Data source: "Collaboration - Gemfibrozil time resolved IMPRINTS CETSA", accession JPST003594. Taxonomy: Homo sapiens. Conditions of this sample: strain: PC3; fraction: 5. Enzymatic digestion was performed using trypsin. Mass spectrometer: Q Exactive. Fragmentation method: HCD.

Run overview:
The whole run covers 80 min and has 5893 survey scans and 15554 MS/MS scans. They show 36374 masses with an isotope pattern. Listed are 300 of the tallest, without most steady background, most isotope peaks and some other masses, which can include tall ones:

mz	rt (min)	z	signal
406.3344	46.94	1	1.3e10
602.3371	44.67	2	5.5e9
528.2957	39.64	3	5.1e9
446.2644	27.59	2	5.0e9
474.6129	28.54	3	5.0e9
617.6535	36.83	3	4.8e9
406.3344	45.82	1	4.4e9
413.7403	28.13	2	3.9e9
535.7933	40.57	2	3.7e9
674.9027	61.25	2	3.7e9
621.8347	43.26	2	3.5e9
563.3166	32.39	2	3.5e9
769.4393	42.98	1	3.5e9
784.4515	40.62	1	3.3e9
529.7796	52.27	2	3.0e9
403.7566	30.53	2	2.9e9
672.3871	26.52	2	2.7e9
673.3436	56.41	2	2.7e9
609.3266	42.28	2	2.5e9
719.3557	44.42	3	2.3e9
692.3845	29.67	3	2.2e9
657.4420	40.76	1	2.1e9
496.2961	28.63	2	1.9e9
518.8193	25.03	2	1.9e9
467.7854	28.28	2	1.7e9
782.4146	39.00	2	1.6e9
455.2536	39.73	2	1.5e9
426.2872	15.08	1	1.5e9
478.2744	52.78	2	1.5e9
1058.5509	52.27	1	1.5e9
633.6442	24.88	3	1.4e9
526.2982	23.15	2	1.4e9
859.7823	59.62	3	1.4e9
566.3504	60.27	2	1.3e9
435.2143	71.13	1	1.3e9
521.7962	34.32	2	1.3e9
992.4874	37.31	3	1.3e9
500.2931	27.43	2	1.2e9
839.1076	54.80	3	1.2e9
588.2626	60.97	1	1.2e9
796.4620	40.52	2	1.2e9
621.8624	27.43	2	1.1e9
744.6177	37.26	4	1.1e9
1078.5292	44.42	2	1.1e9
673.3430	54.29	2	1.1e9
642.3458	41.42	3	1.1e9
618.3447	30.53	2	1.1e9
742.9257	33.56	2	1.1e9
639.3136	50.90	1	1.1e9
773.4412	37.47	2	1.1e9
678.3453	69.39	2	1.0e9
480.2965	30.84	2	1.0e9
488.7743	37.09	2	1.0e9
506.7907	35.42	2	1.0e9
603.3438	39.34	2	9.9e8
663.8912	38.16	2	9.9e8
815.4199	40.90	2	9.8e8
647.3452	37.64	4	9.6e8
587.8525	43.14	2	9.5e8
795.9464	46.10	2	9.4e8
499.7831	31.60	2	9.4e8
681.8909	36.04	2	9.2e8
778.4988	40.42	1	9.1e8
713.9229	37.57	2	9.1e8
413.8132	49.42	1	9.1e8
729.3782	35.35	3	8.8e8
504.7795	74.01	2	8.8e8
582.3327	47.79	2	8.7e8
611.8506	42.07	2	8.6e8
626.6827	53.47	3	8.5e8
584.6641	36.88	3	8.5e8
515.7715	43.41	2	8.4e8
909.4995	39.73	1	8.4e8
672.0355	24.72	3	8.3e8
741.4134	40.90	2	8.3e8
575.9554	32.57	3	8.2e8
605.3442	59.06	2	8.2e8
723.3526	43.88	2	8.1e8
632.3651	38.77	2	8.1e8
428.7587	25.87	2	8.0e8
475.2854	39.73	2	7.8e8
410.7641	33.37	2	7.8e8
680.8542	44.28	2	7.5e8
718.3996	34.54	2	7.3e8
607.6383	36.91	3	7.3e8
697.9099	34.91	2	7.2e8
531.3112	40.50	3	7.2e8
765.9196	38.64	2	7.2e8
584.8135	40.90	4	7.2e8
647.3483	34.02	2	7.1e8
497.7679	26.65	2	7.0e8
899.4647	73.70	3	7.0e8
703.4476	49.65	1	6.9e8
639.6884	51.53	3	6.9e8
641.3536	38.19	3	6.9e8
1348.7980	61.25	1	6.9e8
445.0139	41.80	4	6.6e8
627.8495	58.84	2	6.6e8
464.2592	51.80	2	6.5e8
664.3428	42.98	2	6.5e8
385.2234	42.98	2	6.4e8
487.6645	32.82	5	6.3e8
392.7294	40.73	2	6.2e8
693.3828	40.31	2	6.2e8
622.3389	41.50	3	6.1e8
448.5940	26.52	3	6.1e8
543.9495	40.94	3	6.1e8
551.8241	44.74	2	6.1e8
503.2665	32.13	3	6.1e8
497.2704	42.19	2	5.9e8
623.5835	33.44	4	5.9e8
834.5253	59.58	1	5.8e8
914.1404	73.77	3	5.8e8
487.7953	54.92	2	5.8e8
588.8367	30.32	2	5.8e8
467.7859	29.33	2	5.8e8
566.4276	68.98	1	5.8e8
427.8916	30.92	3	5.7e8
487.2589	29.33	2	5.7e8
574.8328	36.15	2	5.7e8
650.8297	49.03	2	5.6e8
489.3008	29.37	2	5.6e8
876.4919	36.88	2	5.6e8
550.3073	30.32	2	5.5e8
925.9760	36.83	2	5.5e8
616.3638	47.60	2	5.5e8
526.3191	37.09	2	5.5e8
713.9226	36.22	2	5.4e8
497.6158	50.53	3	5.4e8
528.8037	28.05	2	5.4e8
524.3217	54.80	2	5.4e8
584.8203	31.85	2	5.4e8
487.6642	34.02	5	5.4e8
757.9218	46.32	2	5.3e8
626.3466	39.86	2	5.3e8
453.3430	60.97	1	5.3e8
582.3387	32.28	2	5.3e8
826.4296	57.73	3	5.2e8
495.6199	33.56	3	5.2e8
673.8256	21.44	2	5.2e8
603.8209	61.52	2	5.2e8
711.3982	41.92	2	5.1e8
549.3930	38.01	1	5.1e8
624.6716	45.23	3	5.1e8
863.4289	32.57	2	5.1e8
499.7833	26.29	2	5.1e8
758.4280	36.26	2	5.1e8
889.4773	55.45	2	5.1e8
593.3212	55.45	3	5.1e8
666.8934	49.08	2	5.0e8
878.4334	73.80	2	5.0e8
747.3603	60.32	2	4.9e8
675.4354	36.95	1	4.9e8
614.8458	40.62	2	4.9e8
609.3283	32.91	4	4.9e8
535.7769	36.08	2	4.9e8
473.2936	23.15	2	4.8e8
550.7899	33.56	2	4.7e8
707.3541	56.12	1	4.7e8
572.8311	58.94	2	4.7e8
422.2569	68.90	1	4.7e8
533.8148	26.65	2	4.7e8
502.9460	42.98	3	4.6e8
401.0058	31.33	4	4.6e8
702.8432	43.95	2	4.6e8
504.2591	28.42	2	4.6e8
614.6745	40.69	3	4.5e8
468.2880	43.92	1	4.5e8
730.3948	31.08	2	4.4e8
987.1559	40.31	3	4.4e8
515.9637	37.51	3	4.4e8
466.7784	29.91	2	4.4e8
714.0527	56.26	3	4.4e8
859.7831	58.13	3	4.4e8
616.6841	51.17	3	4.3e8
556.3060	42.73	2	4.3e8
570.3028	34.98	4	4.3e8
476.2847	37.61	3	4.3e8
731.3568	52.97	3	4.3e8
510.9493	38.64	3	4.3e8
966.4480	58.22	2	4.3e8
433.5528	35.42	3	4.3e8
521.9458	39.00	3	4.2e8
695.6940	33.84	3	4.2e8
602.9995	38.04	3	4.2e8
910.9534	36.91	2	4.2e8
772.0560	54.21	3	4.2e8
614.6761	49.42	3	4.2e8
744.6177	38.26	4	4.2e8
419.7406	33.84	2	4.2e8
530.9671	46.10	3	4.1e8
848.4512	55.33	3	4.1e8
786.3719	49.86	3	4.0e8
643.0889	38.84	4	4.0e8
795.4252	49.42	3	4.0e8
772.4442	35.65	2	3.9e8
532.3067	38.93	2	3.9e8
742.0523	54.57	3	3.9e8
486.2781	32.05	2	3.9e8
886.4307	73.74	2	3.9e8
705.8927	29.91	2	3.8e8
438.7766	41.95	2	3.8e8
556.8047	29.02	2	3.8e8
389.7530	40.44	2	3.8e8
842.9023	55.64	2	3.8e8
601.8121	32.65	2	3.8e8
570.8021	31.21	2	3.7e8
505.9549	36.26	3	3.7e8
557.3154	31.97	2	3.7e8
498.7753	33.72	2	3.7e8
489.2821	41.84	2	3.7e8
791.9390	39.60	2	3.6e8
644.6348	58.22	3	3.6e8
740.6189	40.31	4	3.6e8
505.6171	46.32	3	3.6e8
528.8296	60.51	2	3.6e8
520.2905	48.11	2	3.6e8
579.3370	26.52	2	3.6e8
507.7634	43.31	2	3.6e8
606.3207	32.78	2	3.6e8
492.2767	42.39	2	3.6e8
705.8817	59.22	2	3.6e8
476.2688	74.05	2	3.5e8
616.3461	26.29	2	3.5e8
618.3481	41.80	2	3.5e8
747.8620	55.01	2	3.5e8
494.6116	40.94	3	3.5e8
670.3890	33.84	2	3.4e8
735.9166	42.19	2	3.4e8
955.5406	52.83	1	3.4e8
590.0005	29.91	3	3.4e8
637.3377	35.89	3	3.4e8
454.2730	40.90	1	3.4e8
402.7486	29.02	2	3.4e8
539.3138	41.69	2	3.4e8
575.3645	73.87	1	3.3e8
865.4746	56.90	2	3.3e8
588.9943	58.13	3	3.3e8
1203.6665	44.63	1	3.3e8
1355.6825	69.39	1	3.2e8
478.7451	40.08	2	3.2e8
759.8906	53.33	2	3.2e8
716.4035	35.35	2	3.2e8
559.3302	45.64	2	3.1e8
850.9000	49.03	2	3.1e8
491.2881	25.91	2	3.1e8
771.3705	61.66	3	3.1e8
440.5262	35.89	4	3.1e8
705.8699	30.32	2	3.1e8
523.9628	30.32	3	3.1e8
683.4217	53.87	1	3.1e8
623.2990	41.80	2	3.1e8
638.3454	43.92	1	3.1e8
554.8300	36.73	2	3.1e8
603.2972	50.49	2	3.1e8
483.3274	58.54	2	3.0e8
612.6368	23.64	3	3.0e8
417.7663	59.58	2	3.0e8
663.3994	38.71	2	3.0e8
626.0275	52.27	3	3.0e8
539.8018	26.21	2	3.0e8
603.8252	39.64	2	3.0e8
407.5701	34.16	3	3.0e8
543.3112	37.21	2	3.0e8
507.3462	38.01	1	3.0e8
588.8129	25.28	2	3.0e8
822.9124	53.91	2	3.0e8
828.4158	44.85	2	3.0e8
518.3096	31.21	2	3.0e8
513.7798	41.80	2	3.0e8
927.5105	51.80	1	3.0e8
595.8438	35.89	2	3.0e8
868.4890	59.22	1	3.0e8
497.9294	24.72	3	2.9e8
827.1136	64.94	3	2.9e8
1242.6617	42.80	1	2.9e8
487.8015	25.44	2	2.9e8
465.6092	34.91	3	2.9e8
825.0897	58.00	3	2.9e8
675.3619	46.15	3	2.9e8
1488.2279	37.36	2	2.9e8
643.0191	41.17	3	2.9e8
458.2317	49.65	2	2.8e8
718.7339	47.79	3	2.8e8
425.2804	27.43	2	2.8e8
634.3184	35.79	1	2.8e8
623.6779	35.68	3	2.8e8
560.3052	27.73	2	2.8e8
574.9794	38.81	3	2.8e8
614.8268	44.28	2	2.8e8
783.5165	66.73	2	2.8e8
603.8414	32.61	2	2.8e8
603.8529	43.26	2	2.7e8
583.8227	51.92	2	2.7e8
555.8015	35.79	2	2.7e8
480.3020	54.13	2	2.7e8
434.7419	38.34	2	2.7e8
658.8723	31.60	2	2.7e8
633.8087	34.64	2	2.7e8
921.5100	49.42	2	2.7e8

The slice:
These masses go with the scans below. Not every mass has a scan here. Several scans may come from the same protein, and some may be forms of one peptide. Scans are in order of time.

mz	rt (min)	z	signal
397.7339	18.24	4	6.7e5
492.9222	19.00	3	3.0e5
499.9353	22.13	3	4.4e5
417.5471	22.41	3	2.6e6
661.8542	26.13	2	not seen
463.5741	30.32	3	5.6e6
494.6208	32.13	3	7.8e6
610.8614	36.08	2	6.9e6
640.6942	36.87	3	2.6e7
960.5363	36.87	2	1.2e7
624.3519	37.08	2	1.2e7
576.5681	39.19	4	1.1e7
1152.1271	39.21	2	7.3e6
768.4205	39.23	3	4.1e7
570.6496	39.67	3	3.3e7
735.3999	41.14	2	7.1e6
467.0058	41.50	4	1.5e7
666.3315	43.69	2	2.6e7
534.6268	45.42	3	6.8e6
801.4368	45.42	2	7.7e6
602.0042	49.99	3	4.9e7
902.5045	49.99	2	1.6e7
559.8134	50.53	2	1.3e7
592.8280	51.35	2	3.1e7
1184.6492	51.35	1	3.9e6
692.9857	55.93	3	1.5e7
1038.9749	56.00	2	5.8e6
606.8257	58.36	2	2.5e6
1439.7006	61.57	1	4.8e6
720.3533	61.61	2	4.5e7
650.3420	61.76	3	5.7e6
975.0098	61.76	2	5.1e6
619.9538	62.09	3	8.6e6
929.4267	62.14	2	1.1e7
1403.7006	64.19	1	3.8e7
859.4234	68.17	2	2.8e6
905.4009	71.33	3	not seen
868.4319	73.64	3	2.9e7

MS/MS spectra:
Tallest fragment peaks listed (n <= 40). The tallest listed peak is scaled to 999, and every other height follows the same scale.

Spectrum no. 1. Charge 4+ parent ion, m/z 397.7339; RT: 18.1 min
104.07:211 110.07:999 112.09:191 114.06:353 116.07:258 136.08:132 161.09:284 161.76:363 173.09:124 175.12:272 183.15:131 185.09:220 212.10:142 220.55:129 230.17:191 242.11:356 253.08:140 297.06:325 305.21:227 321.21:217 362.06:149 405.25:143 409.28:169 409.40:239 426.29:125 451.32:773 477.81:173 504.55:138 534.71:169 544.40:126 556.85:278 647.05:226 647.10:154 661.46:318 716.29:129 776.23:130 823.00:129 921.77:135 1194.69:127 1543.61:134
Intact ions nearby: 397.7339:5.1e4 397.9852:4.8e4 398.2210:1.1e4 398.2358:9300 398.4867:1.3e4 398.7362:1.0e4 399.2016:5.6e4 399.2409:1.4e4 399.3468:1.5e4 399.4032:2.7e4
Potential peptides: none found

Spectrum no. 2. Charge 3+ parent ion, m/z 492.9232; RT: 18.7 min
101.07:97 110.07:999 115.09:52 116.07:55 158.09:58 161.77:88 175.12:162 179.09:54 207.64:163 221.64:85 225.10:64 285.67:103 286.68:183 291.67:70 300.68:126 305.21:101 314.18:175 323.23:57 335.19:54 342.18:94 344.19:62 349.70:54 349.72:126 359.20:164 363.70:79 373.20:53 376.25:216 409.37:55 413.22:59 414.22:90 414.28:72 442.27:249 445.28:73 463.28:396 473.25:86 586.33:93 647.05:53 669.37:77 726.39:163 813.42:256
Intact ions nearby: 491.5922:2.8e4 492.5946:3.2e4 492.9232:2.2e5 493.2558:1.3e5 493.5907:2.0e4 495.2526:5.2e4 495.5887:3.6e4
Potential peptides:
* [TMTpro]-ASHSGM[Oxidation]INPSR | 99%
Annotated peaks: y1 = 175.12, y3 = 359.20, y4 = 473.25, y5 = 586.33, b1 = 376.25, b2 = 463.28, b3^2 = 300.68, b4^2 = 344.19, y1-NH3 = 158.09, y3-NH3 = 342.18, y8-CH4SO = 813.42, b2-H2O = 445.28, b3-H2O^2 = 291.67, b4-H2O = 669.37, b4-H2O^2 = 335.19, b5-H2O = 726.39, b5-H2O^2 = 363.70, SH internal = 225.10, immonium H = 110.07, whole tag = 305.21

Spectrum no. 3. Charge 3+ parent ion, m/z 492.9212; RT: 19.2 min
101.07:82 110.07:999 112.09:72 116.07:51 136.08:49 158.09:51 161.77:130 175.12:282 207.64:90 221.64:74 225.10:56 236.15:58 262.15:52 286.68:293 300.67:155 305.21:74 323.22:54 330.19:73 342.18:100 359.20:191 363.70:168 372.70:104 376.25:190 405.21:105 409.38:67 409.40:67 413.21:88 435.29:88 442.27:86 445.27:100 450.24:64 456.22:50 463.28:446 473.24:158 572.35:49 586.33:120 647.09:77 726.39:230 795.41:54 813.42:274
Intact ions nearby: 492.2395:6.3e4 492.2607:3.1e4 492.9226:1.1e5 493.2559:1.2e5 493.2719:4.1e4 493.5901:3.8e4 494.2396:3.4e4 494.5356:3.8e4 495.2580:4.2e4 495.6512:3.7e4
Same precursor as scan 2. The peaks in common include that scan's b1, b2, b3^2, y1, y3, y4 and y5.
Potential peptides:
* [TMTpro]-ASHSGM[Oxidation]INPSR | 99%
Annotated peaks: y1 = 175.12, y2 = 262.15, y3 = 359.20, y4 = 473.24, y5 = 586.33, b1 = 376.25, b2 = 463.28, b3^2 = 300.67, b5^2 = 372.70, y1-NH3 = 158.09, y3-NH3 = 342.18, y4-NH3 = 456.22, y8-CH4SO = 813.42, b2-H2O = 445.27, b5-H2O = 726.39, b5-H2O^2 = 363.70, a2 = 435.29, a3 = 572.35, SH internal = 225.10, immonium H = 110.07, immonium R-NH3 = 112.09, whole tag = 305.21

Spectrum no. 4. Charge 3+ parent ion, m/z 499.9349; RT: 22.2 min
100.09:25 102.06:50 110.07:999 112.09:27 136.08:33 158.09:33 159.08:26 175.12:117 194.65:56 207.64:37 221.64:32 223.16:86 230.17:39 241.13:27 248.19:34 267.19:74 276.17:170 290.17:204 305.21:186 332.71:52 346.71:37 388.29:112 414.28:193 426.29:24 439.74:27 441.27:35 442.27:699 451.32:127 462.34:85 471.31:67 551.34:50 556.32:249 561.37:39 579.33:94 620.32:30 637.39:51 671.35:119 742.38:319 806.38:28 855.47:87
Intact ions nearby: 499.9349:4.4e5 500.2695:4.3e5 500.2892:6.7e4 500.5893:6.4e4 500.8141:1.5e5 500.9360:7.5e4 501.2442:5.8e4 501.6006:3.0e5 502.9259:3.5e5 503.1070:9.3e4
Potential peptides:
* [TMTpro]-HHIAN[Deamidated]ANLM[Oxidation]R | 95%
Annotated peaks: y1 = 175.12, y5 = 620.32, y7 = 806.38, b1 = 442.27, b1^2 = 221.64, b2 = 579.33, b2^2 = 290.17, b3^2 = 346.71, b5^2 = 439.74, y1-NH3 = 158.09, y5-CH4SO = 556.32, y6-CH4SO = 671.35, y7-CH4SO = 742.38, y8-CH4SO = 855.47, a1 = 414.28, a2 = 551.34, immonium H = 110.07, immonium R-NH3 = 112.09, whole tag = 305.21

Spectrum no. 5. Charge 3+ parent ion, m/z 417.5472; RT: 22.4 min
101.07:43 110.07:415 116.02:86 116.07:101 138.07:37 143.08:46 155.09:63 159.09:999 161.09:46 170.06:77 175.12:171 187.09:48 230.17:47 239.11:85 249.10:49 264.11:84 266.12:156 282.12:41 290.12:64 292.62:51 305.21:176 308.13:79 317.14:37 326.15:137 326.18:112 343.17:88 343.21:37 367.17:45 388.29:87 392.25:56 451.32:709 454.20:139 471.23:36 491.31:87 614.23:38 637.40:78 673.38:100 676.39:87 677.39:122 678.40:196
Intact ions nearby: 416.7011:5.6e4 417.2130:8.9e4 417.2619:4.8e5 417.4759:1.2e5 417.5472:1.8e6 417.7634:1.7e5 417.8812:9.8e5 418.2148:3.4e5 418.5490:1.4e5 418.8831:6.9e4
Potential peptides:
* STHQC[Carbamidomethyl]WK[TMTpro] | 95%
Annotated peaks: y1 = 451.32, y2 = 637.40, b3 = 326.15, b4 = 454.20, b5 = 614.23, b3-H2O = 308.13, a2 = 161.09, TH internal = 239.11, HQ internal = 266.12, THQ internal = 367.17, immonium Q = 101.07, immonium H = 110.07, immonium W = 159.09, whole tag = 305.21

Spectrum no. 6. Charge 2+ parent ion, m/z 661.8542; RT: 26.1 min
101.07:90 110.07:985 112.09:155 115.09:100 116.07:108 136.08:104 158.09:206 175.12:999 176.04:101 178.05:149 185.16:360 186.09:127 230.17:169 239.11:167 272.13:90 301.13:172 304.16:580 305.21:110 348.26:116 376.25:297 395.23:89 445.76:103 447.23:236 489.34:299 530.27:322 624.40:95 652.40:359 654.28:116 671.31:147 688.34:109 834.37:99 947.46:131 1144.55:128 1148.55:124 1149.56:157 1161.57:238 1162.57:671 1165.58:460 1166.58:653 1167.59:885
Potential peptides:
* [TMTpro]-ALYHTEER | 99%
Annotated peaks: y1 = 175.12, y2 = 304.16, y5 = 671.31, y6 = 834.37, y7 = 947.46, b1 = 376.25, b2 = 489.34, b3 = 652.40, b4^2 = 395.23, b5^2 = 445.76, y1-NH3 = 158.09, y5-NH3 = 654.28, a1 = 348.26, a3 = 624.40, HT internal = 239.11, YH internal = 301.13, immonium H = 110.07, immonium R-NH3 = 112.09, immonium Y = 136.08, whole tag = 305.21

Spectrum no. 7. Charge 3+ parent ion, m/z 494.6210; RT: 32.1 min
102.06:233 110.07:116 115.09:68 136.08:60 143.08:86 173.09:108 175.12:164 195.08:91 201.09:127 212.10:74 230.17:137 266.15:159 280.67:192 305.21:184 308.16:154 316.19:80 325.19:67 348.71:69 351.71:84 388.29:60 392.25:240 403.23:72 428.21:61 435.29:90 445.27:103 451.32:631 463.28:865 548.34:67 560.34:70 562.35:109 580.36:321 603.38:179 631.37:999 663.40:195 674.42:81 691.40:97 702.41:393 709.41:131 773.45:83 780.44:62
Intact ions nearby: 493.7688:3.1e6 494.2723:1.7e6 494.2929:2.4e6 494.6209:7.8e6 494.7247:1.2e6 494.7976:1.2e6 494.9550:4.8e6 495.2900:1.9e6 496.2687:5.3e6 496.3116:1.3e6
Potential peptides:
* [TMTpro]-SAPAAAEEK[TMTpro] | 99%
Annotated peaks: y1 = 451.32, y2 = 580.36, y3 = 709.41, y4 = 780.44, b1 = 392.25, b2 = 463.28, b3 = 560.34, b4 = 631.37, b5 = 702.41, b6 = 773.45, y2-H2O = 562.35, y3-H2O = 691.40, b2-H2O = 445.27, a2 = 435.29, a4 = 603.38, a5 = 674.42, AA-CO internal = 115.09, AA internal = 143.08, AE-CO internal = 173.09, AE internal = 201.09, immonium E = 102.06, whole tag = 305.21

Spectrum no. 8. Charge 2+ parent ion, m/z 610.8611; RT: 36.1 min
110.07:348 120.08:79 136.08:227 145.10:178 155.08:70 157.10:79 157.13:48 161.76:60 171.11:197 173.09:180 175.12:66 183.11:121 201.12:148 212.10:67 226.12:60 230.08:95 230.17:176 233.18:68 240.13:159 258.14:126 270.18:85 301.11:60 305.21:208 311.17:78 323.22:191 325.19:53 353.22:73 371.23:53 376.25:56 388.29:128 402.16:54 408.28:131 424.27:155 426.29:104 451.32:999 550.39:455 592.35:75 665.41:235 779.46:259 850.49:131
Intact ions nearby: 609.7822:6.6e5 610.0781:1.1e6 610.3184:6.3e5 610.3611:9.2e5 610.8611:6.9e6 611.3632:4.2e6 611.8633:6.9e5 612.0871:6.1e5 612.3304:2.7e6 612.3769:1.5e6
Potential peptides:
* LGVTANDVK[TMTpro] | 99%
Annotated peaks: y1 = 451.32, y2 = 550.39, y3 = 665.41, y4 = 779.46, y5 = 850.49, b2 = 171.11, b3 = 270.18, b4 = 371.23, b4-H2O = 353.22, TA-CO internal = 145.10, TA-H2O internal = 155.08, GV internal = 157.10, TA internal = 173.09, VT-H2O internal = 183.11, VT internal = 201.12, ND internal = 230.08, GVT-H2O internal = 240.13, GVT internal = 258.14, AND internal = 301.11, TAND internal = 402.16, whole tag = 305.21

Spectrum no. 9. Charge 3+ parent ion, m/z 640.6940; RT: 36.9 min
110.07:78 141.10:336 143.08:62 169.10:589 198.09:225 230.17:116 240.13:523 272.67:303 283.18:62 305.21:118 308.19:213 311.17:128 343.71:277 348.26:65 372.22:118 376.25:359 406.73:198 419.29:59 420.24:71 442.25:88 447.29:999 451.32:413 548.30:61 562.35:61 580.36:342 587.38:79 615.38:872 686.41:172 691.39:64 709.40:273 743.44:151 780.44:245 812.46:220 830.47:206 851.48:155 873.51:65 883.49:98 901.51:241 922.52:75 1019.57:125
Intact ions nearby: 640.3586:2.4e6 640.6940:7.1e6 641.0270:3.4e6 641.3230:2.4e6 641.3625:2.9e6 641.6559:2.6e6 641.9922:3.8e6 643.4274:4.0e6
Compared with scan 7, the neutral mass is about 438.22 Da heavier. Recurring here: scan 7's y1, y2, y3 and y4. Shifted by that mass: scan 7's b1 to 830.47 (b7 here), b2 to 901.51 (b8 here).
Potential peptides:
* [TMTpro]-AAPAAGSAPAAAEEK[TMTpro] | 99%
Annotated peaks: y1 = 451.32, y2 = 580.36, y3 = 709.40, y4 = 780.44, y5 = 851.48, y6 = 922.52, y7 = 1019.57, b1 = 376.25, b2 = 447.29, b4 = 615.38, b5 = 686.41, b6 = 743.44, b7 = 830.47, b8 = 901.51, y2-H2O = 562.35, y3-H2O = 691.39, b7-H2O = 812.46, b8-H2O = 883.49, a1 = 348.26, a2 = 419.29, a4 = 587.38, a8 = 873.51, AP-CO internal = 141.10, AA internal = 143.08, AP internal = 169.10, APA internal = 240.13, APAA internal = 311.17, whole tag = 305.21

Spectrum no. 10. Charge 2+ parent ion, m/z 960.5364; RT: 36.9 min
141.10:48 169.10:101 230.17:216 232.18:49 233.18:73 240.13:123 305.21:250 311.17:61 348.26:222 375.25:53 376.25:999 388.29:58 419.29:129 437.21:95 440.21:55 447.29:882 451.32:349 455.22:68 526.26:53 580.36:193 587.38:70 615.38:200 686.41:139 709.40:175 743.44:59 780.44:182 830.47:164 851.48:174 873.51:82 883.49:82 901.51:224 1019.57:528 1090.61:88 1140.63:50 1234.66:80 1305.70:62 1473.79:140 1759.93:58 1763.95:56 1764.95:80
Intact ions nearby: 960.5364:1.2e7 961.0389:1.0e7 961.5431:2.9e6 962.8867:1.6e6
The same neutral mass as scan 9, at another charge and at about the same time. The peaks in common include scan 9's b7, b8, y1, y2, y3, y4, y5 and y7.
Potential peptides:
* [TMTpro]-AAPAAGSAPAAAEEK[TMTpro] | 99%
Annotated peaks: y1 = 451.32, y2 = 580.36, y3 = 709.40, y4 = 780.44, y5 = 851.48, y7 = 1019.57, y8 = 1090.61, y10 = 1234.66, y11 = 1305.70, y13 = 1473.79, b1 = 376.25, b2 = 447.29, b4 = 615.38, b5 = 686.41, b6 = 743.44, b7 = 830.47, b8 = 901.51, b11 = 1140.63, b8-H2O = 883.49, a1 = 348.26, a2 = 419.29, a4 = 587.38, a8 = 873.51, AP-CO internal = 141.10, AP internal = 169.10, APA internal = 240.13, APAA internal = 311.17, PAAAE internal = 440.21, PAAGSA internal = 455.22, whole tag = 305.21

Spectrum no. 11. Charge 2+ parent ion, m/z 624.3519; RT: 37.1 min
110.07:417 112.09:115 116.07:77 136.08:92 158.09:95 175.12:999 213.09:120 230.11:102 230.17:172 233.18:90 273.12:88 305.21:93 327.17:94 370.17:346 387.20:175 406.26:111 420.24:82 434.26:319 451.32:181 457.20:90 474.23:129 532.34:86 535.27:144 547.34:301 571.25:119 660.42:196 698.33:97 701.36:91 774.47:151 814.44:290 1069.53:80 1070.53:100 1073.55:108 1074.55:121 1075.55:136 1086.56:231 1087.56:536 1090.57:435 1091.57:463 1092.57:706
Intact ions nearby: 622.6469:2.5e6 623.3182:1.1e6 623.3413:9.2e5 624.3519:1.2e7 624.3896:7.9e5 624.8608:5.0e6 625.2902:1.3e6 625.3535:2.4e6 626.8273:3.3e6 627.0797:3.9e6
Potential peptides:
* [TMTpro]-EILNSPDR | 99%
Annotated peaks: y1 = 175.12, y3 = 387.20, y4 = 474.23, y6 = 701.36, y7 = 814.44, b1 = 434.26, b2 = 547.34, b3 = 660.42, b4 = 774.47, y1-NH3 = 158.09, y2-NH3 = 273.12, y3-NH3 = 370.17, y4-NH3 = 457.20, y5-NH3 = 571.25, a1 = 406.26, PD internal = 213.09, immonium R-NH3 = 112.09, whole tag = 305.21

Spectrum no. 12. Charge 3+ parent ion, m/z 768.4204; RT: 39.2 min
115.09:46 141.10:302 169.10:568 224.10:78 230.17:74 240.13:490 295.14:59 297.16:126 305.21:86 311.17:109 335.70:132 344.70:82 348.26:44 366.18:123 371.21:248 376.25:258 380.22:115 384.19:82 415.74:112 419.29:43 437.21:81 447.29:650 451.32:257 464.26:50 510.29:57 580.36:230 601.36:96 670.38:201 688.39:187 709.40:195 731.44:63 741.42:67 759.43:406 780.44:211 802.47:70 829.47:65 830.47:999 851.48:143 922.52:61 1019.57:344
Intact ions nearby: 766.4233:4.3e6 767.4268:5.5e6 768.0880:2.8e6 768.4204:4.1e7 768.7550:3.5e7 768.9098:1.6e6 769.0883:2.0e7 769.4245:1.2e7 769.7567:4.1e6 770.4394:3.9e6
Compared with scan 9, the neutral mass is about 383.18 Da heavier. Shared peaks include scan 9's b2, y1, y2, y3, y4, y5, y6 and y7.
Potential peptides:
* [TMTpro]-AAPGSAAPAAGSAPAAAEEK[TMTpro] | 99%
Annotated peaks: y1 = 451.32, y2 = 580.36, y3 = 709.40, y4 = 780.44, y5 = 851.48, y6 = 922.52, y7 = 1019.57, y7^2 = 510.29, b1 = 376.25, b2 = 447.29, b4 = 601.36, b5 = 688.39, b6 = 759.43, b7 = 830.47, b5-H2O = 670.38, b6-H2O = 741.42, a1 = 348.26, a2 = 419.29, a6 = 731.44, a7 = 802.47, AP-CO internal = 141.10, AP internal = 169.10, AAP internal = 240.13, PAAG internal = 297.16, AAPA internal = 311.17, PGSAA internal = 384.19, whole tag = 305.21

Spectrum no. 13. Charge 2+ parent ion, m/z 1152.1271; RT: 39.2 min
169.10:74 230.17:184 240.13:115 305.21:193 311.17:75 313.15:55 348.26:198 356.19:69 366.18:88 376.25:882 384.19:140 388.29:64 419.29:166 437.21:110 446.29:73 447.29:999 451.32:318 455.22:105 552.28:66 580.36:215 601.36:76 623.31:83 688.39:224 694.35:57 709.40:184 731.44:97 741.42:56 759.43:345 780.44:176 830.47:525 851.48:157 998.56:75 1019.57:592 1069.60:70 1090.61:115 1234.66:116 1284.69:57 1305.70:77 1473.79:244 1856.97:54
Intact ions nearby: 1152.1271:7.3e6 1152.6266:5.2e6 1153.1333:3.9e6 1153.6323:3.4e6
Same neutral mass as scan 12, in a different charge state and at about the same time. Shared peaks include scan 12's b6, b7, y1, y2, y3, y4, y5 and y7.
Potential peptides:
* [TMTpro]-AAPGSAAPAAGSAPAAAEEK[TMTpro] | 99%
Annotated peaks: y1 = 451.32, y2 = 580.36, y3 = 709.40, y4 = 780.44, y5 = 851.48, y7 = 1019.57, y8 = 1090.61, y10 = 1234.66, y11 = 1305.70, y13 = 1473.79, y18 = 1856.97, b1 = 376.25, b2 = 447.29, b4 = 601.36, b5 = 688.39, b6 = 759.43, b7 = 830.47, b9 = 998.56, b10 = 1069.60, b13 = 1284.69, b6-H2O = 741.42, a1 = 348.26, a2 = 419.29, a6 = 731.44, AP internal = 169.10, AAP internal = 240.13, AAPA internal = 311.17, APGS internal = 313.15, PGSAA internal = 384.19, PAAGSA internal = 455.22, whole tag = 305.21

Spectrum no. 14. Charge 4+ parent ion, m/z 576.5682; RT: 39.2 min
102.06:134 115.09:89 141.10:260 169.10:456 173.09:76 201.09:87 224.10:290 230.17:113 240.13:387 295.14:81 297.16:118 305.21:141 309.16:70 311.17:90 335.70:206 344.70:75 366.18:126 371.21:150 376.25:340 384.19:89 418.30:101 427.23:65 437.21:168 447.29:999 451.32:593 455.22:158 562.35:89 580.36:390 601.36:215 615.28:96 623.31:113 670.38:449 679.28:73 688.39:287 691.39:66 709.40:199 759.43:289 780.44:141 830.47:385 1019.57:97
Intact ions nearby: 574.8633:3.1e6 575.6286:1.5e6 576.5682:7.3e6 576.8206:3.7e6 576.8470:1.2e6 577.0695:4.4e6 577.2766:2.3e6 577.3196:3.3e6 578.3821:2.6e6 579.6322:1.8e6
Same neutral mass as scan 13, in a different charge state and at about the same time. Recurring here: that scan's b5, b6, b7, y1, y2, y3, y4 and y7.
Potential peptides:
* [TMTpro]-AAPGSAAPAAGSAPAAAEEK[TMTpro] | 99%
Annotated peaks: y1 = 451.32, y2 = 580.36, y3 = 709.40, y4 = 780.44, y7 = 1019.57, b1 = 376.25, b2 = 447.29, b4 = 601.36, b5 = 688.39, b6 = 759.43, b7 = 830.47, y2-H2O = 562.35, y3-H2O = 691.39, b5-H2O = 670.38, AP-CO internal = 141.10, AP internal = 169.10, AE-CO internal = 173.09, AE internal = 201.09, AAP internal = 240.13, PAAG internal = 297.16, AAPA internal = 311.17, PGSAA internal = 384.19, PAAGSA internal = 455.22, immonium E = 102.06, whole tag = 305.21

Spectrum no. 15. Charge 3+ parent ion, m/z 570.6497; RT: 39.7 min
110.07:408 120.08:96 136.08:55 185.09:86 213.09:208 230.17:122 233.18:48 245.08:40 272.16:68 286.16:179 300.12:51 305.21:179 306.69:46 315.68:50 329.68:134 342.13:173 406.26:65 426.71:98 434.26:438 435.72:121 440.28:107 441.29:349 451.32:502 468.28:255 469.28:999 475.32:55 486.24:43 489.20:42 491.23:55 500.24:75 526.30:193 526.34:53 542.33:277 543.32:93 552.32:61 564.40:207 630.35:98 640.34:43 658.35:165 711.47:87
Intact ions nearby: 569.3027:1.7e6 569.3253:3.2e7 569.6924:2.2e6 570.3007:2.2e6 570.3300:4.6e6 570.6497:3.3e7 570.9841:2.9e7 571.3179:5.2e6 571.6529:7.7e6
Potential peptides:
* [TMTpro]-EHSPDEFIK[TMTpro] | 99%
Annotated peaks: y1 = 451.32, y2 = 564.40, y3 = 711.47, b1 = 434.26, b2^2 = 286.16, b3 = 658.35, b3^2 = 329.68, b5^2 = 435.72, b6^2 = 500.24, b3-H2O = 640.34, b5-H2O^2 = 426.71, b6-H2O^2 = 491.23, a1 = 406.26, a2 = 543.32, a3 = 630.35, SP internal = 185.09, PD internal = 213.09, DE internal = 245.08, SPD internal = 300.12, PDE internal = 342.13, PDEF internal = 489.20, immonium H = 110.07, immonium F = 120.08, whole tag = 305.21

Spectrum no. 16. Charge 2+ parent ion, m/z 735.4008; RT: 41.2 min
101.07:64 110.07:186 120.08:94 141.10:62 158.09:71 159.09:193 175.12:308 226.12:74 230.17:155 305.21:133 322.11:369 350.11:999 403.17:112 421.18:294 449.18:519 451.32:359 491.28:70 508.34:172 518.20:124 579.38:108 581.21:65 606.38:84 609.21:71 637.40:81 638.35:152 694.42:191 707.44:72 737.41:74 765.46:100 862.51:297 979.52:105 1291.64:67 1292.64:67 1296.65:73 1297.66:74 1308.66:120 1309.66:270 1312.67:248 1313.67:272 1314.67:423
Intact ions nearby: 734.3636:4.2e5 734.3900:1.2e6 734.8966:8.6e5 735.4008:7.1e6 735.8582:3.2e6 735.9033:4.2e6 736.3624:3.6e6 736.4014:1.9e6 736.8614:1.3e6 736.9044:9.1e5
Potential peptides:
* [TMTpro]-GEFVTTVQQ[Deamidated]R | 35%
* [TMTpro]-GEFVTTVQ[Deamidated]QR | 25%
* another sequence or form | 40%
The peaks do not settle the modification site.
Annotated peaks for the leading candidate: y1 = 175.12, y8 = 979.52, b2 = 491.28, b3 = 638.35, b4 = 737.41, y1-NH3 = 158.09, immonium Q = 101.07, immonium F = 120.08, whole tag = 305.21

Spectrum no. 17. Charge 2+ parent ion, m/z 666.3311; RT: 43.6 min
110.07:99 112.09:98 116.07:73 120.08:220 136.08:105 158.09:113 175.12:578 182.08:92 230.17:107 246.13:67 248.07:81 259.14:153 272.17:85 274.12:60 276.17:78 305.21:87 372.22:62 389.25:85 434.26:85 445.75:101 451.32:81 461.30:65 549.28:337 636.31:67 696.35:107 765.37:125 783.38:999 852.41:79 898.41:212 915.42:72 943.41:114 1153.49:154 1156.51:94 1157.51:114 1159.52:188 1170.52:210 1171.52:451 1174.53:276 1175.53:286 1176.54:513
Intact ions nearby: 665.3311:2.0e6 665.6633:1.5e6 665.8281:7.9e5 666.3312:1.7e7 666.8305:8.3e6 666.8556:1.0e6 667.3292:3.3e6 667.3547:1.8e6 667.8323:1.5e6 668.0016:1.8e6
Potential peptides:
* [TMTpro]-EN[Deamidated]FSC[Carbamidomethyl]LTR | 98%
Annotated peaks: y1 = 175.12, y2 = 276.17, y3 = 389.25, y5 = 636.31, y7 = 898.41, b1 = 434.26, b2 = 549.28, b3 = 696.35, b4 = 783.38, b5 = 943.41, y1-NH3 = 158.09, y2-NH3 = 259.14, y3-NH3 = 372.22, b4-H2O = 765.37, a5 = 915.42, C[Carbamidomethyl]L-CO internal = 246.13, SC[Carbamidomethyl] internal = 248.07, C[Carbamidomethyl]L internal = 274.12, immonium R-NH3 = 112.09, immonium F = 120.08, whole tag = 305.21

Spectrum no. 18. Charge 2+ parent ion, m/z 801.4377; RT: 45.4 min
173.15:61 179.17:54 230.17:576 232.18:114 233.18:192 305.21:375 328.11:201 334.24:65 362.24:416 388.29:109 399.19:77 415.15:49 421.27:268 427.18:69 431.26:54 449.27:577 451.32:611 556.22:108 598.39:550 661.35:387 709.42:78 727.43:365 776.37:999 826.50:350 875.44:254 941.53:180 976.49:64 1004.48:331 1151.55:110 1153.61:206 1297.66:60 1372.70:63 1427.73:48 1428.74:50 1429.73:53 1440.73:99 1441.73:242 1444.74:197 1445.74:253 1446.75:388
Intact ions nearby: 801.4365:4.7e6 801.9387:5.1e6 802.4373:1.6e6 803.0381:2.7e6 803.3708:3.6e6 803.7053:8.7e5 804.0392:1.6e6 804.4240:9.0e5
Potential peptides:
* [TMTpro]-GSPDDVEFK[TMTpro] | 99%
Annotated peaks: y1 = 451.32, y2 = 598.39, y3 = 727.43, y4 = 826.50, y5 = 941.53, y7 = 1153.61, b1 = 362.24, b2 = 449.27, b4 = 661.35, b5 = 776.37, b6 = 875.44, b7 = 1004.48, b8 = 1151.55, y3-H2O = 709.42, b2-H2O = 431.26, a1 = 334.24, a2 = 421.27, a7 = 976.49, PDD internal = 328.11, SPDD internal = 415.15, PDDV internal = 427.18, PDDVE internal = 556.22, whole tag = 305.21

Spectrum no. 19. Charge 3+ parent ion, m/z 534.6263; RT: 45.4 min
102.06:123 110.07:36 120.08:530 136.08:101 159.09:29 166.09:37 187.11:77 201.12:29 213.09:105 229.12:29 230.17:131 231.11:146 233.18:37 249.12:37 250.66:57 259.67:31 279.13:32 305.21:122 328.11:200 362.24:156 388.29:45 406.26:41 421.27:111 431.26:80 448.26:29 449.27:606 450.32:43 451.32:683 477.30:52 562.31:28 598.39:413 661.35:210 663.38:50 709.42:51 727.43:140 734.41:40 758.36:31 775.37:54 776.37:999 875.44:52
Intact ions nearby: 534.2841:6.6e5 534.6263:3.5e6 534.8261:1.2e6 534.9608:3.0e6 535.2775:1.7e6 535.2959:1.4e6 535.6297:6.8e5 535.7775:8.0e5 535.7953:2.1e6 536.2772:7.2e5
The same neutral mass as scan 18, in a different charge state and at about the same time. The peaks in common include scan 18's b1, b2, b4, b5, b6, y1, y2 and y3.
Potential peptides:
* [TMTpro]-GSPDDVEFK[TMTpro] | 99%
Annotated peaks: y1 = 451.32, y2 = 598.39, y3 = 727.43, b1 = 362.24, b2 = 449.27, b4 = 661.35, b5 = 776.37, b6 = 875.44, y3-H2O = 709.42, b2-H2O = 431.26, b5-H2O = 758.36, a2 = 421.27, VE-CO internal = 201.12, PD internal = 213.09, VE internal = 229.12, PDD internal = 328.11, immonium E = 102.06, immonium F = 120.08, whole tag = 305.21

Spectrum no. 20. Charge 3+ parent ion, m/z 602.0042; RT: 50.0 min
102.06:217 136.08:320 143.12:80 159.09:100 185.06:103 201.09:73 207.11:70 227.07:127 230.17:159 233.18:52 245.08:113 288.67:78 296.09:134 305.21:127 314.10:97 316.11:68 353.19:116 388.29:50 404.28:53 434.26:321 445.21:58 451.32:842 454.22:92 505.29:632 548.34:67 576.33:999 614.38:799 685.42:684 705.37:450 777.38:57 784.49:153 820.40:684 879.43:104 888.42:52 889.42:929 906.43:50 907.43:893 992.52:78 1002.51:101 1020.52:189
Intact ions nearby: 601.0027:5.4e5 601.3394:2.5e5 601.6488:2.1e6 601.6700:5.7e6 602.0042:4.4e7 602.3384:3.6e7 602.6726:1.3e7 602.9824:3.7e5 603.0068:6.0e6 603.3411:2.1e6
Potential peptides:
* [TMTpro]-EAAEN[Deamidated]SLVAYK[TMTpro] | 99%
Annotated peaks: y1 = 451.32, y2 = 614.38, y3 = 685.42, y4 = 784.49, b1 = 434.26, b2 = 505.29, b3 = 576.33, b4 = 705.37, b5 = 820.40, b6 = 907.43, b7 = 1020.52, b6-H2O = 889.42, b7-H2O = 1002.51, a3 = 548.34, a6 = 879.43, a7 = 992.52, AE internal = 201.09, EN[Deamidated]-H2O internal = 227.07, EN[Deamidated] internal = 245.08, AEN[Deamidated] internal = 316.11, immonium E = 102.06, immonium Y = 136.08, whole tag = 305.21

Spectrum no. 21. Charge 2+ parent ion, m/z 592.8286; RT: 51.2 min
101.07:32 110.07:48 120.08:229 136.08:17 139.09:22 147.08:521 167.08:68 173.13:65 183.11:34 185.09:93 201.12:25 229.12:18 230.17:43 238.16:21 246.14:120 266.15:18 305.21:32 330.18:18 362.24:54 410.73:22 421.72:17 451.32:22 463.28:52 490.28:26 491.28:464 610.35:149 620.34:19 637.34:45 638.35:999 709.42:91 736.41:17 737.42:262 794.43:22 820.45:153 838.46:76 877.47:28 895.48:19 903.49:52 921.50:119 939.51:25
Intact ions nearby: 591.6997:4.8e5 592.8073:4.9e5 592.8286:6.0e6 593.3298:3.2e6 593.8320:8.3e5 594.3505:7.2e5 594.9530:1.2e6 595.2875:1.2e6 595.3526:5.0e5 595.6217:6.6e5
Potential peptides:
* [TMTpro]-GEFVTTVQ | 99%
Annotated peaks: y1 = 147.08, y2 = 246.14, b1 = 362.24, b2 = 491.28, b3 = 638.35, b4 = 737.42, b5 = 838.46, b6 = 939.51, y2-NH3 = 229.12, b3-H2O = 620.34, b5-H2O = 820.45, b6-H2O = 921.50, a2 = 463.28, a3 = 610.35, a4 = 709.42, VT-CO internal = 173.13, VT-H2O internal = 183.11, VT internal = 201.12, immonium Q = 101.07, immonium F = 120.08, whole tag = 305.21

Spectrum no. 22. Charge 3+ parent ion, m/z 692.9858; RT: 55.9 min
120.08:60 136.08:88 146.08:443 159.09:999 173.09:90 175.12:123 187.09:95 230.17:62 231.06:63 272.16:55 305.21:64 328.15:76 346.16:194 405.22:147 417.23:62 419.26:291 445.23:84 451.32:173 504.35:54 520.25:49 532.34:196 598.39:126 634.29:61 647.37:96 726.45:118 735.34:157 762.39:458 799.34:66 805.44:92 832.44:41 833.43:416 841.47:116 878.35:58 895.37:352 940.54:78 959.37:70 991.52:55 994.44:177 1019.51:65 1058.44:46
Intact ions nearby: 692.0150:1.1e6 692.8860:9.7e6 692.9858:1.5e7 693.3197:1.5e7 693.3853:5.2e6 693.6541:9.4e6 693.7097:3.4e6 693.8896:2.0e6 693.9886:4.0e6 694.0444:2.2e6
Potential peptides:
* [TMTpro]-NIN[Deamidated]DAWVC[Carbamidomethyl]TNDM[Oxidation]FR | 99%
Annotated peaks: y1 = 175.12, y6 = 799.34, y7 = 959.37, y8 = 1058.44, b1 = 419.26, b2 = 532.34, b3 = 647.37, b4 = 762.39, b5 = 833.43, b6 = 1019.51, y3-CH4SO = 405.22, y4-CH4SO = 520.25, y5-CH4SO = 634.29, y6-CH4SO = 735.34, y7-CH4SO = 895.37, y8-CH4SO = 994.44, a2 = 504.35, a5 = 805.44, a6 = 991.52, N[Deamidated]D internal = 231.06, immonium F = 120.08, immonium W = 159.09, whole tag = 305.21

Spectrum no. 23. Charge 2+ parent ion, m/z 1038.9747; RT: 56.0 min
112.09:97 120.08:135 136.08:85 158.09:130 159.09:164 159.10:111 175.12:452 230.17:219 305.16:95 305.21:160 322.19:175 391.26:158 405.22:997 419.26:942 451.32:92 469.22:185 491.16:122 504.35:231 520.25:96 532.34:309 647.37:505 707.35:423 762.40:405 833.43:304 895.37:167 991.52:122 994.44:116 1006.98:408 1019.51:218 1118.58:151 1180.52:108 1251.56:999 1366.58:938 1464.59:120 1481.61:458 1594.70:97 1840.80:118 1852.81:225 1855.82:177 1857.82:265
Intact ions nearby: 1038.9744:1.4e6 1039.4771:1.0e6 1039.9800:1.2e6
The same neutral mass as scan 22, at another charge and at about the same time. Shared peaks include that scan's b1, b2, b3, b4, b5, b6 and y1.
Potential peptides:
* [TMTpro]-NIN[Deamidated]DAWVC[Carbamidomethyl]TNDM[Oxidation]FR | 99%
Annotated peaks: y1 = 175.12, y2 = 322.19, y3 = 469.22, b1 = 419.26, b2 = 532.34, b3 = 647.37, b4 = 762.40, b5 = 833.43, b6 = 1019.51, b7 = 1118.58, y1-NH3 = 158.09, y2-NH3 = 305.16, y3-CH4SO = 405.22, y4-CH4SO = 520.25, y7-CH4SO = 895.37, y8-CH4SO = 994.44, y9-CH4SO = 1180.52, y10-CH4SO = 1251.56, y11-CH4SO = 1366.58, y12-CH4SO = 1481.61, y13-CH4SO = 1594.70, a1 = 391.26, a2 = 504.35, a6 = 991.52, parent-CH4SO^2 = 1006.98, C[Carbamidomethyl]TND internal = 491.16, immonium R-NH3 = 112.09, immonium F = 120.08, immonium W = 159.09, whole tag = 305.21

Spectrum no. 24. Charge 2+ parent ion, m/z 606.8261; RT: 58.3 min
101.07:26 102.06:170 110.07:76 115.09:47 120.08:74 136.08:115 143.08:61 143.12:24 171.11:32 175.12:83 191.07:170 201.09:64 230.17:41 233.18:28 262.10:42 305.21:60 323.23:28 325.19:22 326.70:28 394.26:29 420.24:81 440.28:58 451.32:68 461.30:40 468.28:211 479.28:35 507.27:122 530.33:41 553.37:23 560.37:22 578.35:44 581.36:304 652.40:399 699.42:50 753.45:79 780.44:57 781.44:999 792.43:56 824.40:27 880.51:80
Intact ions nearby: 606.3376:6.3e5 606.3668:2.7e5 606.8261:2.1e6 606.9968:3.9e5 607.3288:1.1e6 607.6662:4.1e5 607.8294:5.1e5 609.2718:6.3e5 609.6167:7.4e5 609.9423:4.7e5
Potential peptides:
* [TMTpro]-YLAEVAAGD | 99%
Annotated peaks: y2 = 191.07, y3 = 262.10, b1 = 468.28, b2 = 581.36, b3 = 652.40, b4 = 781.44, b5 = 880.51, a1 = 440.28, a2 = 553.37, a4 = 753.45, AA-CO internal = 115.09, AA internal = 143.08, VA-CO internal = 143.12, VA internal = 171.11, AE internal = 201.09, immonium E = 102.06, immonium Y = 136.08, whole tag = 305.21

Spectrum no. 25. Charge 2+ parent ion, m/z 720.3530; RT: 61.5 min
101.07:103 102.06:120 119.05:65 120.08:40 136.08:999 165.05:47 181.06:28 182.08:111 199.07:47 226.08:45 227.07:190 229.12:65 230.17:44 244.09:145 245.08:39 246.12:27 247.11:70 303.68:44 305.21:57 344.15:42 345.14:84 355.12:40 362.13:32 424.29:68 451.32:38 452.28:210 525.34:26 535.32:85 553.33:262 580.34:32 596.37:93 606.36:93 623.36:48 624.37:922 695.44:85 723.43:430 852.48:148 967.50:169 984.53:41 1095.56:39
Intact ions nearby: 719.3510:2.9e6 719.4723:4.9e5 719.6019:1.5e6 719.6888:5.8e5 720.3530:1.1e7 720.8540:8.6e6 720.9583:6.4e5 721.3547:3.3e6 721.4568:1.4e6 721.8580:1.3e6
Potential peptides:
* [TMTpro]-FTAVEDQYY | 99%
Annotated peaks: y1 = 182.08, y2 = 345.14, b1 = 452.28, b2 = 553.33, b3 = 624.37, b4 = 723.43, b5 = 852.48, b6 = 967.50, b7 = 1095.56, b2-H2O = 535.32, b3-H2O = 606.36, a1 = 424.29, a2 = 525.34, a3 = 596.37, a4 = 695.44, ED-H2O internal = 227.07, VE internal = 229.12, DQ internal = 244.09, ED internal = 245.08, VED internal = 344.15, immonium Q = 101.07, immonium E = 102.06, immonium F = 120.08, immonium Y = 136.08, whole tag = 305.21

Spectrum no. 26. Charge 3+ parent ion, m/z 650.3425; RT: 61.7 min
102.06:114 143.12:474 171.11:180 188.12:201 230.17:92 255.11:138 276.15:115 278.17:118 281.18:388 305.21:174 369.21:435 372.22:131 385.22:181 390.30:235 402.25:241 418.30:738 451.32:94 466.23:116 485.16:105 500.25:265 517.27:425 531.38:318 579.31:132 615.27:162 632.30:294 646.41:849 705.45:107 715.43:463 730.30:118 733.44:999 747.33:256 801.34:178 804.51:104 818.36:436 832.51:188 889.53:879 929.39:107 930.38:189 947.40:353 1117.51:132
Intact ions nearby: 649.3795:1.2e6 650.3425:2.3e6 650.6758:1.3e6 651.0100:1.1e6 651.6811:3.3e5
Potential peptides:
* [TMTpro]-ILDSVGIEADDDRLN | 99%
Annotated peaks: y3 = 402.25, y4 = 517.27, y5 = 632.30, y6 = 747.33, y7 = 818.36, y8 = 947.40, y10 = 1117.51, b1 = 418.30, b2 = 531.38, b3 = 646.41, b4 = 733.44, b5 = 832.51, b6 = 889.53, y3-NH3 = 385.22, y4-NH3 = 500.25, y5-NH3 = 615.27, y6-NH3 = 730.30, y7-NH3 = 801.34, y8-H2O = 929.39, y8-NH3 = 930.38, b4-H2O = 715.43, a1 = 390.30, a4 = 705.45, a5 = 804.51, GI-CO internal = 143.12, GI internal = 171.11, immonium E = 102.06, whole tag = 305.21

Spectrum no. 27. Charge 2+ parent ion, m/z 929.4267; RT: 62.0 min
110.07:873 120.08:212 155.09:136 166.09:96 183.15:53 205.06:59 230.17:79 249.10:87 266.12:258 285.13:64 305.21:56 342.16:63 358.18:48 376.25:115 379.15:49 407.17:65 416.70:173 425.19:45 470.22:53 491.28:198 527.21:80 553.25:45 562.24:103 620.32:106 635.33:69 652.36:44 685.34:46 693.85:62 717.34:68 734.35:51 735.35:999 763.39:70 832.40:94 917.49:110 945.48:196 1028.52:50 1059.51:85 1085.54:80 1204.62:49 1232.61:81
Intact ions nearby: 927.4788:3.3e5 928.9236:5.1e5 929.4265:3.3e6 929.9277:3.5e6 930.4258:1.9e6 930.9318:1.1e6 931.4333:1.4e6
Potential peptides:
* [TMTpro]-ADEDPIM[Oxidation]GFHQMF | 99%
Annotated peaks: y1 = 166.09, y4 = 562.24, b1 = 376.25, b2 = 491.28, b3 = 620.32, b4 = 735.35, b5 = 832.40, b6 = 945.48, b10^2 = 717.34, y3-H2O = 407.17, y9-CH4SO = 1059.51, b7-CH4SO = 1028.52, b8-CH4SO = 1085.54, b9-CH4SO = 1232.61, a6 = 917.49, M[Oxidation]G internal = 205.06, HQ internal = 266.12, FH internal = 285.13, GFH internal = 342.16, PIM[Oxidation] internal = 358.18, GFHQ internal = 470.22, immonium H = 110.07, immonium F = 120.08, whole tag = 305.21

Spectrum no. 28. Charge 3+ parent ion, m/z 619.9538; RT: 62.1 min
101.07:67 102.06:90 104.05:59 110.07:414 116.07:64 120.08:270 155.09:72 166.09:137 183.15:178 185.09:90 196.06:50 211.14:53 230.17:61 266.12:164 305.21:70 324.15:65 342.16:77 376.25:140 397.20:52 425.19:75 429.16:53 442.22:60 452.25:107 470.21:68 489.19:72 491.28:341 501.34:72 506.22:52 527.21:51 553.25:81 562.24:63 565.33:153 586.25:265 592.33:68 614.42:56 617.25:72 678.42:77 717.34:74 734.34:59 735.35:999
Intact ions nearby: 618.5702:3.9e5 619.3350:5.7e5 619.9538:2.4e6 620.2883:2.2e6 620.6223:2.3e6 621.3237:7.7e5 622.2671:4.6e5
The same neutral mass as scan 27, in a different charge state and at about the same time. Shared peaks include that scan's b1, b2, b4, b10^2, y1 and y4.
Potential peptides:
* [TMTpro]-ADEDPIM[Oxidation]GFHQMF | 98%
Annotated peaks: y1 = 166.09, y4 = 562.24, b1 = 376.25, b2 = 491.28, b4 = 735.35, b10^2 = 717.34, a3 = 592.33, PI-CO internal = 183.15, PI internal = 211.14, HQ internal = 266.12, GFH internal = 342.16, GFHQ internal = 470.21, M[Oxidation]GFH internal = 489.19, immonium Q = 101.07, immonium E = 102.06, immonium M = 104.05, immonium H = 110.07, immonium F = 120.08, whole tag = 305.21

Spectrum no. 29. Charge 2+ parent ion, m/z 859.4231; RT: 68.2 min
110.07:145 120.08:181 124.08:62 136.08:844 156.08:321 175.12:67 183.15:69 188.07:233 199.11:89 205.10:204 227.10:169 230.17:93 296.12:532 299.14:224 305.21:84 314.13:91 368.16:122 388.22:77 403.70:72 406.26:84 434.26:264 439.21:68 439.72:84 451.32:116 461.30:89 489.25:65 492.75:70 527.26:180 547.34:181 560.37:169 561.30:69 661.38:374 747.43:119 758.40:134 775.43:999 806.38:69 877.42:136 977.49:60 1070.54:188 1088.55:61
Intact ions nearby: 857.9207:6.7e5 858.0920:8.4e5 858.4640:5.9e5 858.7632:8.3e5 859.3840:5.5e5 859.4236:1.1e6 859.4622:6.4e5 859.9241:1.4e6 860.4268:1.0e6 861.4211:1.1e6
Potential peptides:
* [TMTpro]-EINNPESVYYW | 99%
Annotated peaks: y1 = 205.10, y2 = 368.16, b1 = 434.26, b2 = 547.34, b3 = 661.38, b4 = 775.43, b7 = 1088.55, b4-NH3 = 758.40, b7-H2O = 1070.54, a1 = 406.26, a4 = 747.43, PE-CO internal = 199.11, PE internal = 227.10, PES-H2O internal = 296.12, PES internal = 314.13, immonium Y = 136.08, whole tag = 305.21

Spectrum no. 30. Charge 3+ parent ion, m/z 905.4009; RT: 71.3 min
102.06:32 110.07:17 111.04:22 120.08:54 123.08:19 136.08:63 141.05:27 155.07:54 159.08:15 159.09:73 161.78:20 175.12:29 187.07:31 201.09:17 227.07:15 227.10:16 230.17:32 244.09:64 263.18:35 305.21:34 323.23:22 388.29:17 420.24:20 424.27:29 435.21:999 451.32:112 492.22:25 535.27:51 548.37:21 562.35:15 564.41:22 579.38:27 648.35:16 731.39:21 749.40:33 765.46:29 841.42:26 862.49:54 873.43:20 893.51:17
Potential peptides:
* [TMTpro]-DN[Deamidated]LTLWTSDTQGDEAEAGEGGEN | 60%
* another sequence or form | 40%
Annotated peaks: b1 = 420.24, b2 = 535.27, b3 = 648.35, b4 = 749.40, b5 = 862.49, y2-H2O = 244.09, b4-H2O = 731.39, immonium E = 102.06, immonium W = 159.09, whole tag = 305.21

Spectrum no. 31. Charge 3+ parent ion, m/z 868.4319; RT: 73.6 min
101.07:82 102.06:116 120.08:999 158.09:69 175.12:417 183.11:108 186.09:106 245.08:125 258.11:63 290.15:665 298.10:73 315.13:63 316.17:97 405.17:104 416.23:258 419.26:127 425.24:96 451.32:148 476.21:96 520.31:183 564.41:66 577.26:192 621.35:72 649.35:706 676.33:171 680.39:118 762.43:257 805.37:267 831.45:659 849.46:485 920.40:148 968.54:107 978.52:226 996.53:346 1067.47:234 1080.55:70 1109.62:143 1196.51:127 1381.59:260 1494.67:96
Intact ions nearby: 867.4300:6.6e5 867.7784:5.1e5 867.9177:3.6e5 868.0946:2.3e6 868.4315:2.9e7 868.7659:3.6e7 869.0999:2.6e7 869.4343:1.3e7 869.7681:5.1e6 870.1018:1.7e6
Potential peptides:
* [TMTpro]-NTEISFILGQEFDEVTADDR | 99%
Annotated peaks: y1 = 175.12, y2 = 290.15, y3 = 405.17, y4 = 476.21, y5 = 577.26, y6 = 676.33, y7 = 805.37, y8 = 920.40, y9 = 1067.47, y10 = 1196.51, y12 = 1381.59, y13 = 1494.67, b1 = 419.26, b2 = 520.31, b3 = 649.35, b4 = 762.43, b5 = 849.46, b6 = 996.53, b7 = 1109.62, y1-NH3 = 158.09, b5-H2O = 831.45, b6-H2O = 978.52, a3 = 621.35, a6 = 968.54, GQ internal = 186.09, DE internal = 245.08, QE internal = 258.11, GQE internal = 315.13, immonium Q = 101.07, immonium E = 102.06, immonium F = 120.08

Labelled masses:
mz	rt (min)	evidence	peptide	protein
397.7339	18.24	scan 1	unassigned	-
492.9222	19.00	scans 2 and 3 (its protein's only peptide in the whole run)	[TMTpro]-ASHSGM[Oxidation]INPSR	JAG1 (rests on one peptide)
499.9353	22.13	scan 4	[TMTpro]-HHIAN[Deamidated]ANLM[Oxidation]R	DHPS
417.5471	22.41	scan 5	STHQC[Carbamidomethyl]WK[TMTpro]	PPA2
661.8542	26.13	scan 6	[TMTpro]-ALYHTEER	PPA2
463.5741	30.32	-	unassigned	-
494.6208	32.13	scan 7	[TMTpro]-SAPAAAEEK[TMTpro]	RPLP2
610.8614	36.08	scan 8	LGVTANDVK[TMTpro]	MDH1
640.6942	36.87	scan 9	[TMTpro]-AAPAAGSAPAAAEEK[TMTpro]	RPLP2
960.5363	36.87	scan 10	[TMTpro]-AAPAAGSAPAAAEEK[TMTpro]	RPLP2
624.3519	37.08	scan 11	[TMTpro]-EILNSPDR	YWHAE
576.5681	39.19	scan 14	[TMTpro]-AAPGSAAPAAGSAPAAAEEK[TMTpro]	RPLP2
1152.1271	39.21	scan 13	[TMTpro]-AAPGSAAPAAGSAPAAAEEK[TMTpro]	RPLP2
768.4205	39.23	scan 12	[TMTpro]-AAPGSAAPAAGSAPAAAEEK[TMTpro]	RPLP2
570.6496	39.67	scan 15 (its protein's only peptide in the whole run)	[TMTpro]-EHSPDEFIK[TMTpro]	NMI (rests on one peptide)
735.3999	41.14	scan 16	[TMTpro]-GEFVTTVQQ[Deamidated]R (only a guess)	MDH1, if the peptide is right
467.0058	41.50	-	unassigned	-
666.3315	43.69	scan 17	[TMTpro]-EN[Deamidated]FSC[Carbamidomethyl]LTR	MDH1
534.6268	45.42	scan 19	[TMTpro]-GSPDDVEFK[TMTpro]	SIRPA (or a close relative)
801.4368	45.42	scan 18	[TMTpro]-GSPDDVEFK[TMTpro]	SIRPA (or a close relative)
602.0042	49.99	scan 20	[TMTpro]-EAAEN[Deamidated]SLVAYK[TMTpro]	YWHAE
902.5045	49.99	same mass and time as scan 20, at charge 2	[TMTpro]-EAAEN[Deamidated]SLVAYK[TMTpro]	YWHAE
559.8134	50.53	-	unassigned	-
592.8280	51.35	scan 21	[TMTpro]-GEFVTTVQ	MDH1
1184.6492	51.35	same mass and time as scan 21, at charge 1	[TMTpro]-GEFVTTVQ	MDH1
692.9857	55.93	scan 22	[TMTpro]-NIN[Deamidated]DAWVC[Carbamidomethyl]TNDM[Oxidation]FR	NUTF2
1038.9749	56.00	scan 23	[TMTpro]-NIN[Deamidated]DAWVC[Carbamidomethyl]TNDM[Oxidation]FR	NUTF2
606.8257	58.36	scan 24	[TMTpro]-YLAEVAAGD	YWHAZ
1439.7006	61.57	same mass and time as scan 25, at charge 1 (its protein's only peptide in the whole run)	[TMTpro]-FTAVEDQYY	FHL1 (rests on one peptide)
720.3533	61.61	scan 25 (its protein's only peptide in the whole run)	[TMTpro]-FTAVEDQYY	FHL1 (rests on one peptide)
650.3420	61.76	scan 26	[TMTpro]-ILDSVGIEADDDRLN	RPLP2
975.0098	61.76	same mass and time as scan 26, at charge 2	[TMTpro]-ILDSVGIEADDDRLN	RPLP2
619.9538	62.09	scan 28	[TMTpro]-ADEDPIM[Oxidation]GFHQMF	NUTF2
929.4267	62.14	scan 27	[TMTpro]-ADEDPIM[Oxidation]GFHQMF	NUTF2
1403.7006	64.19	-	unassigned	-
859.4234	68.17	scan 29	[TMTpro]-EINNPESVYYW	DHPS
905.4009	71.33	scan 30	[TMTpro]-DN[Deamidated]LTLWTSDTQGDEAEAGEGGEN (uncertain)	YWHAZ, if the peptide is right
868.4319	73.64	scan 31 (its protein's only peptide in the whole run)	[TMTpro]-NTEISFILGQEFDEVTADDR	FABP4 (rests on one peptide)

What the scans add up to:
- Scans 4 and 29: 2 peptides of Deoxyhypusine synthase (DHPS, P49366). These scans cover residues 213-223 and 288-297 of its 369 residues.
- Scans 5 and 6: 2 peptides of Inorganic pyrophosphatase 2, mitochondrial (PPA2, Q9H2U2). These scans cover residues 33-40 and 270-276 of its 334 residues.
- Scans 7, 9, 10, 12, 13, 14 and 26: 4 peptides of Large ribosomal subunit protein P2 (RPLP2, P05387). These scans cover residues 26-40 and 75-94 of its 115 residues.
- Scans 8, 17 and 21: 3 peptides of Malate dehydrogenase, cytoplasmic (MDH1, P40925). These scans cover residues 150-157, 171-179 and 221-228 of its 334 residues. Scan 16 may belong here too.
- Scans 11 and 20: 2 peptides of 14-3-3 protein epsilon (YWHAE, P62258). These scans cover residues 143-153 and 183-190 of its 255 residues.
- Scans 22, 23, 27 and 28: 2 peptides of Nuclear transport factor 2 (NUTF2, P61970). These scans cover residues 91-103 and 107-120 of its 127 residues.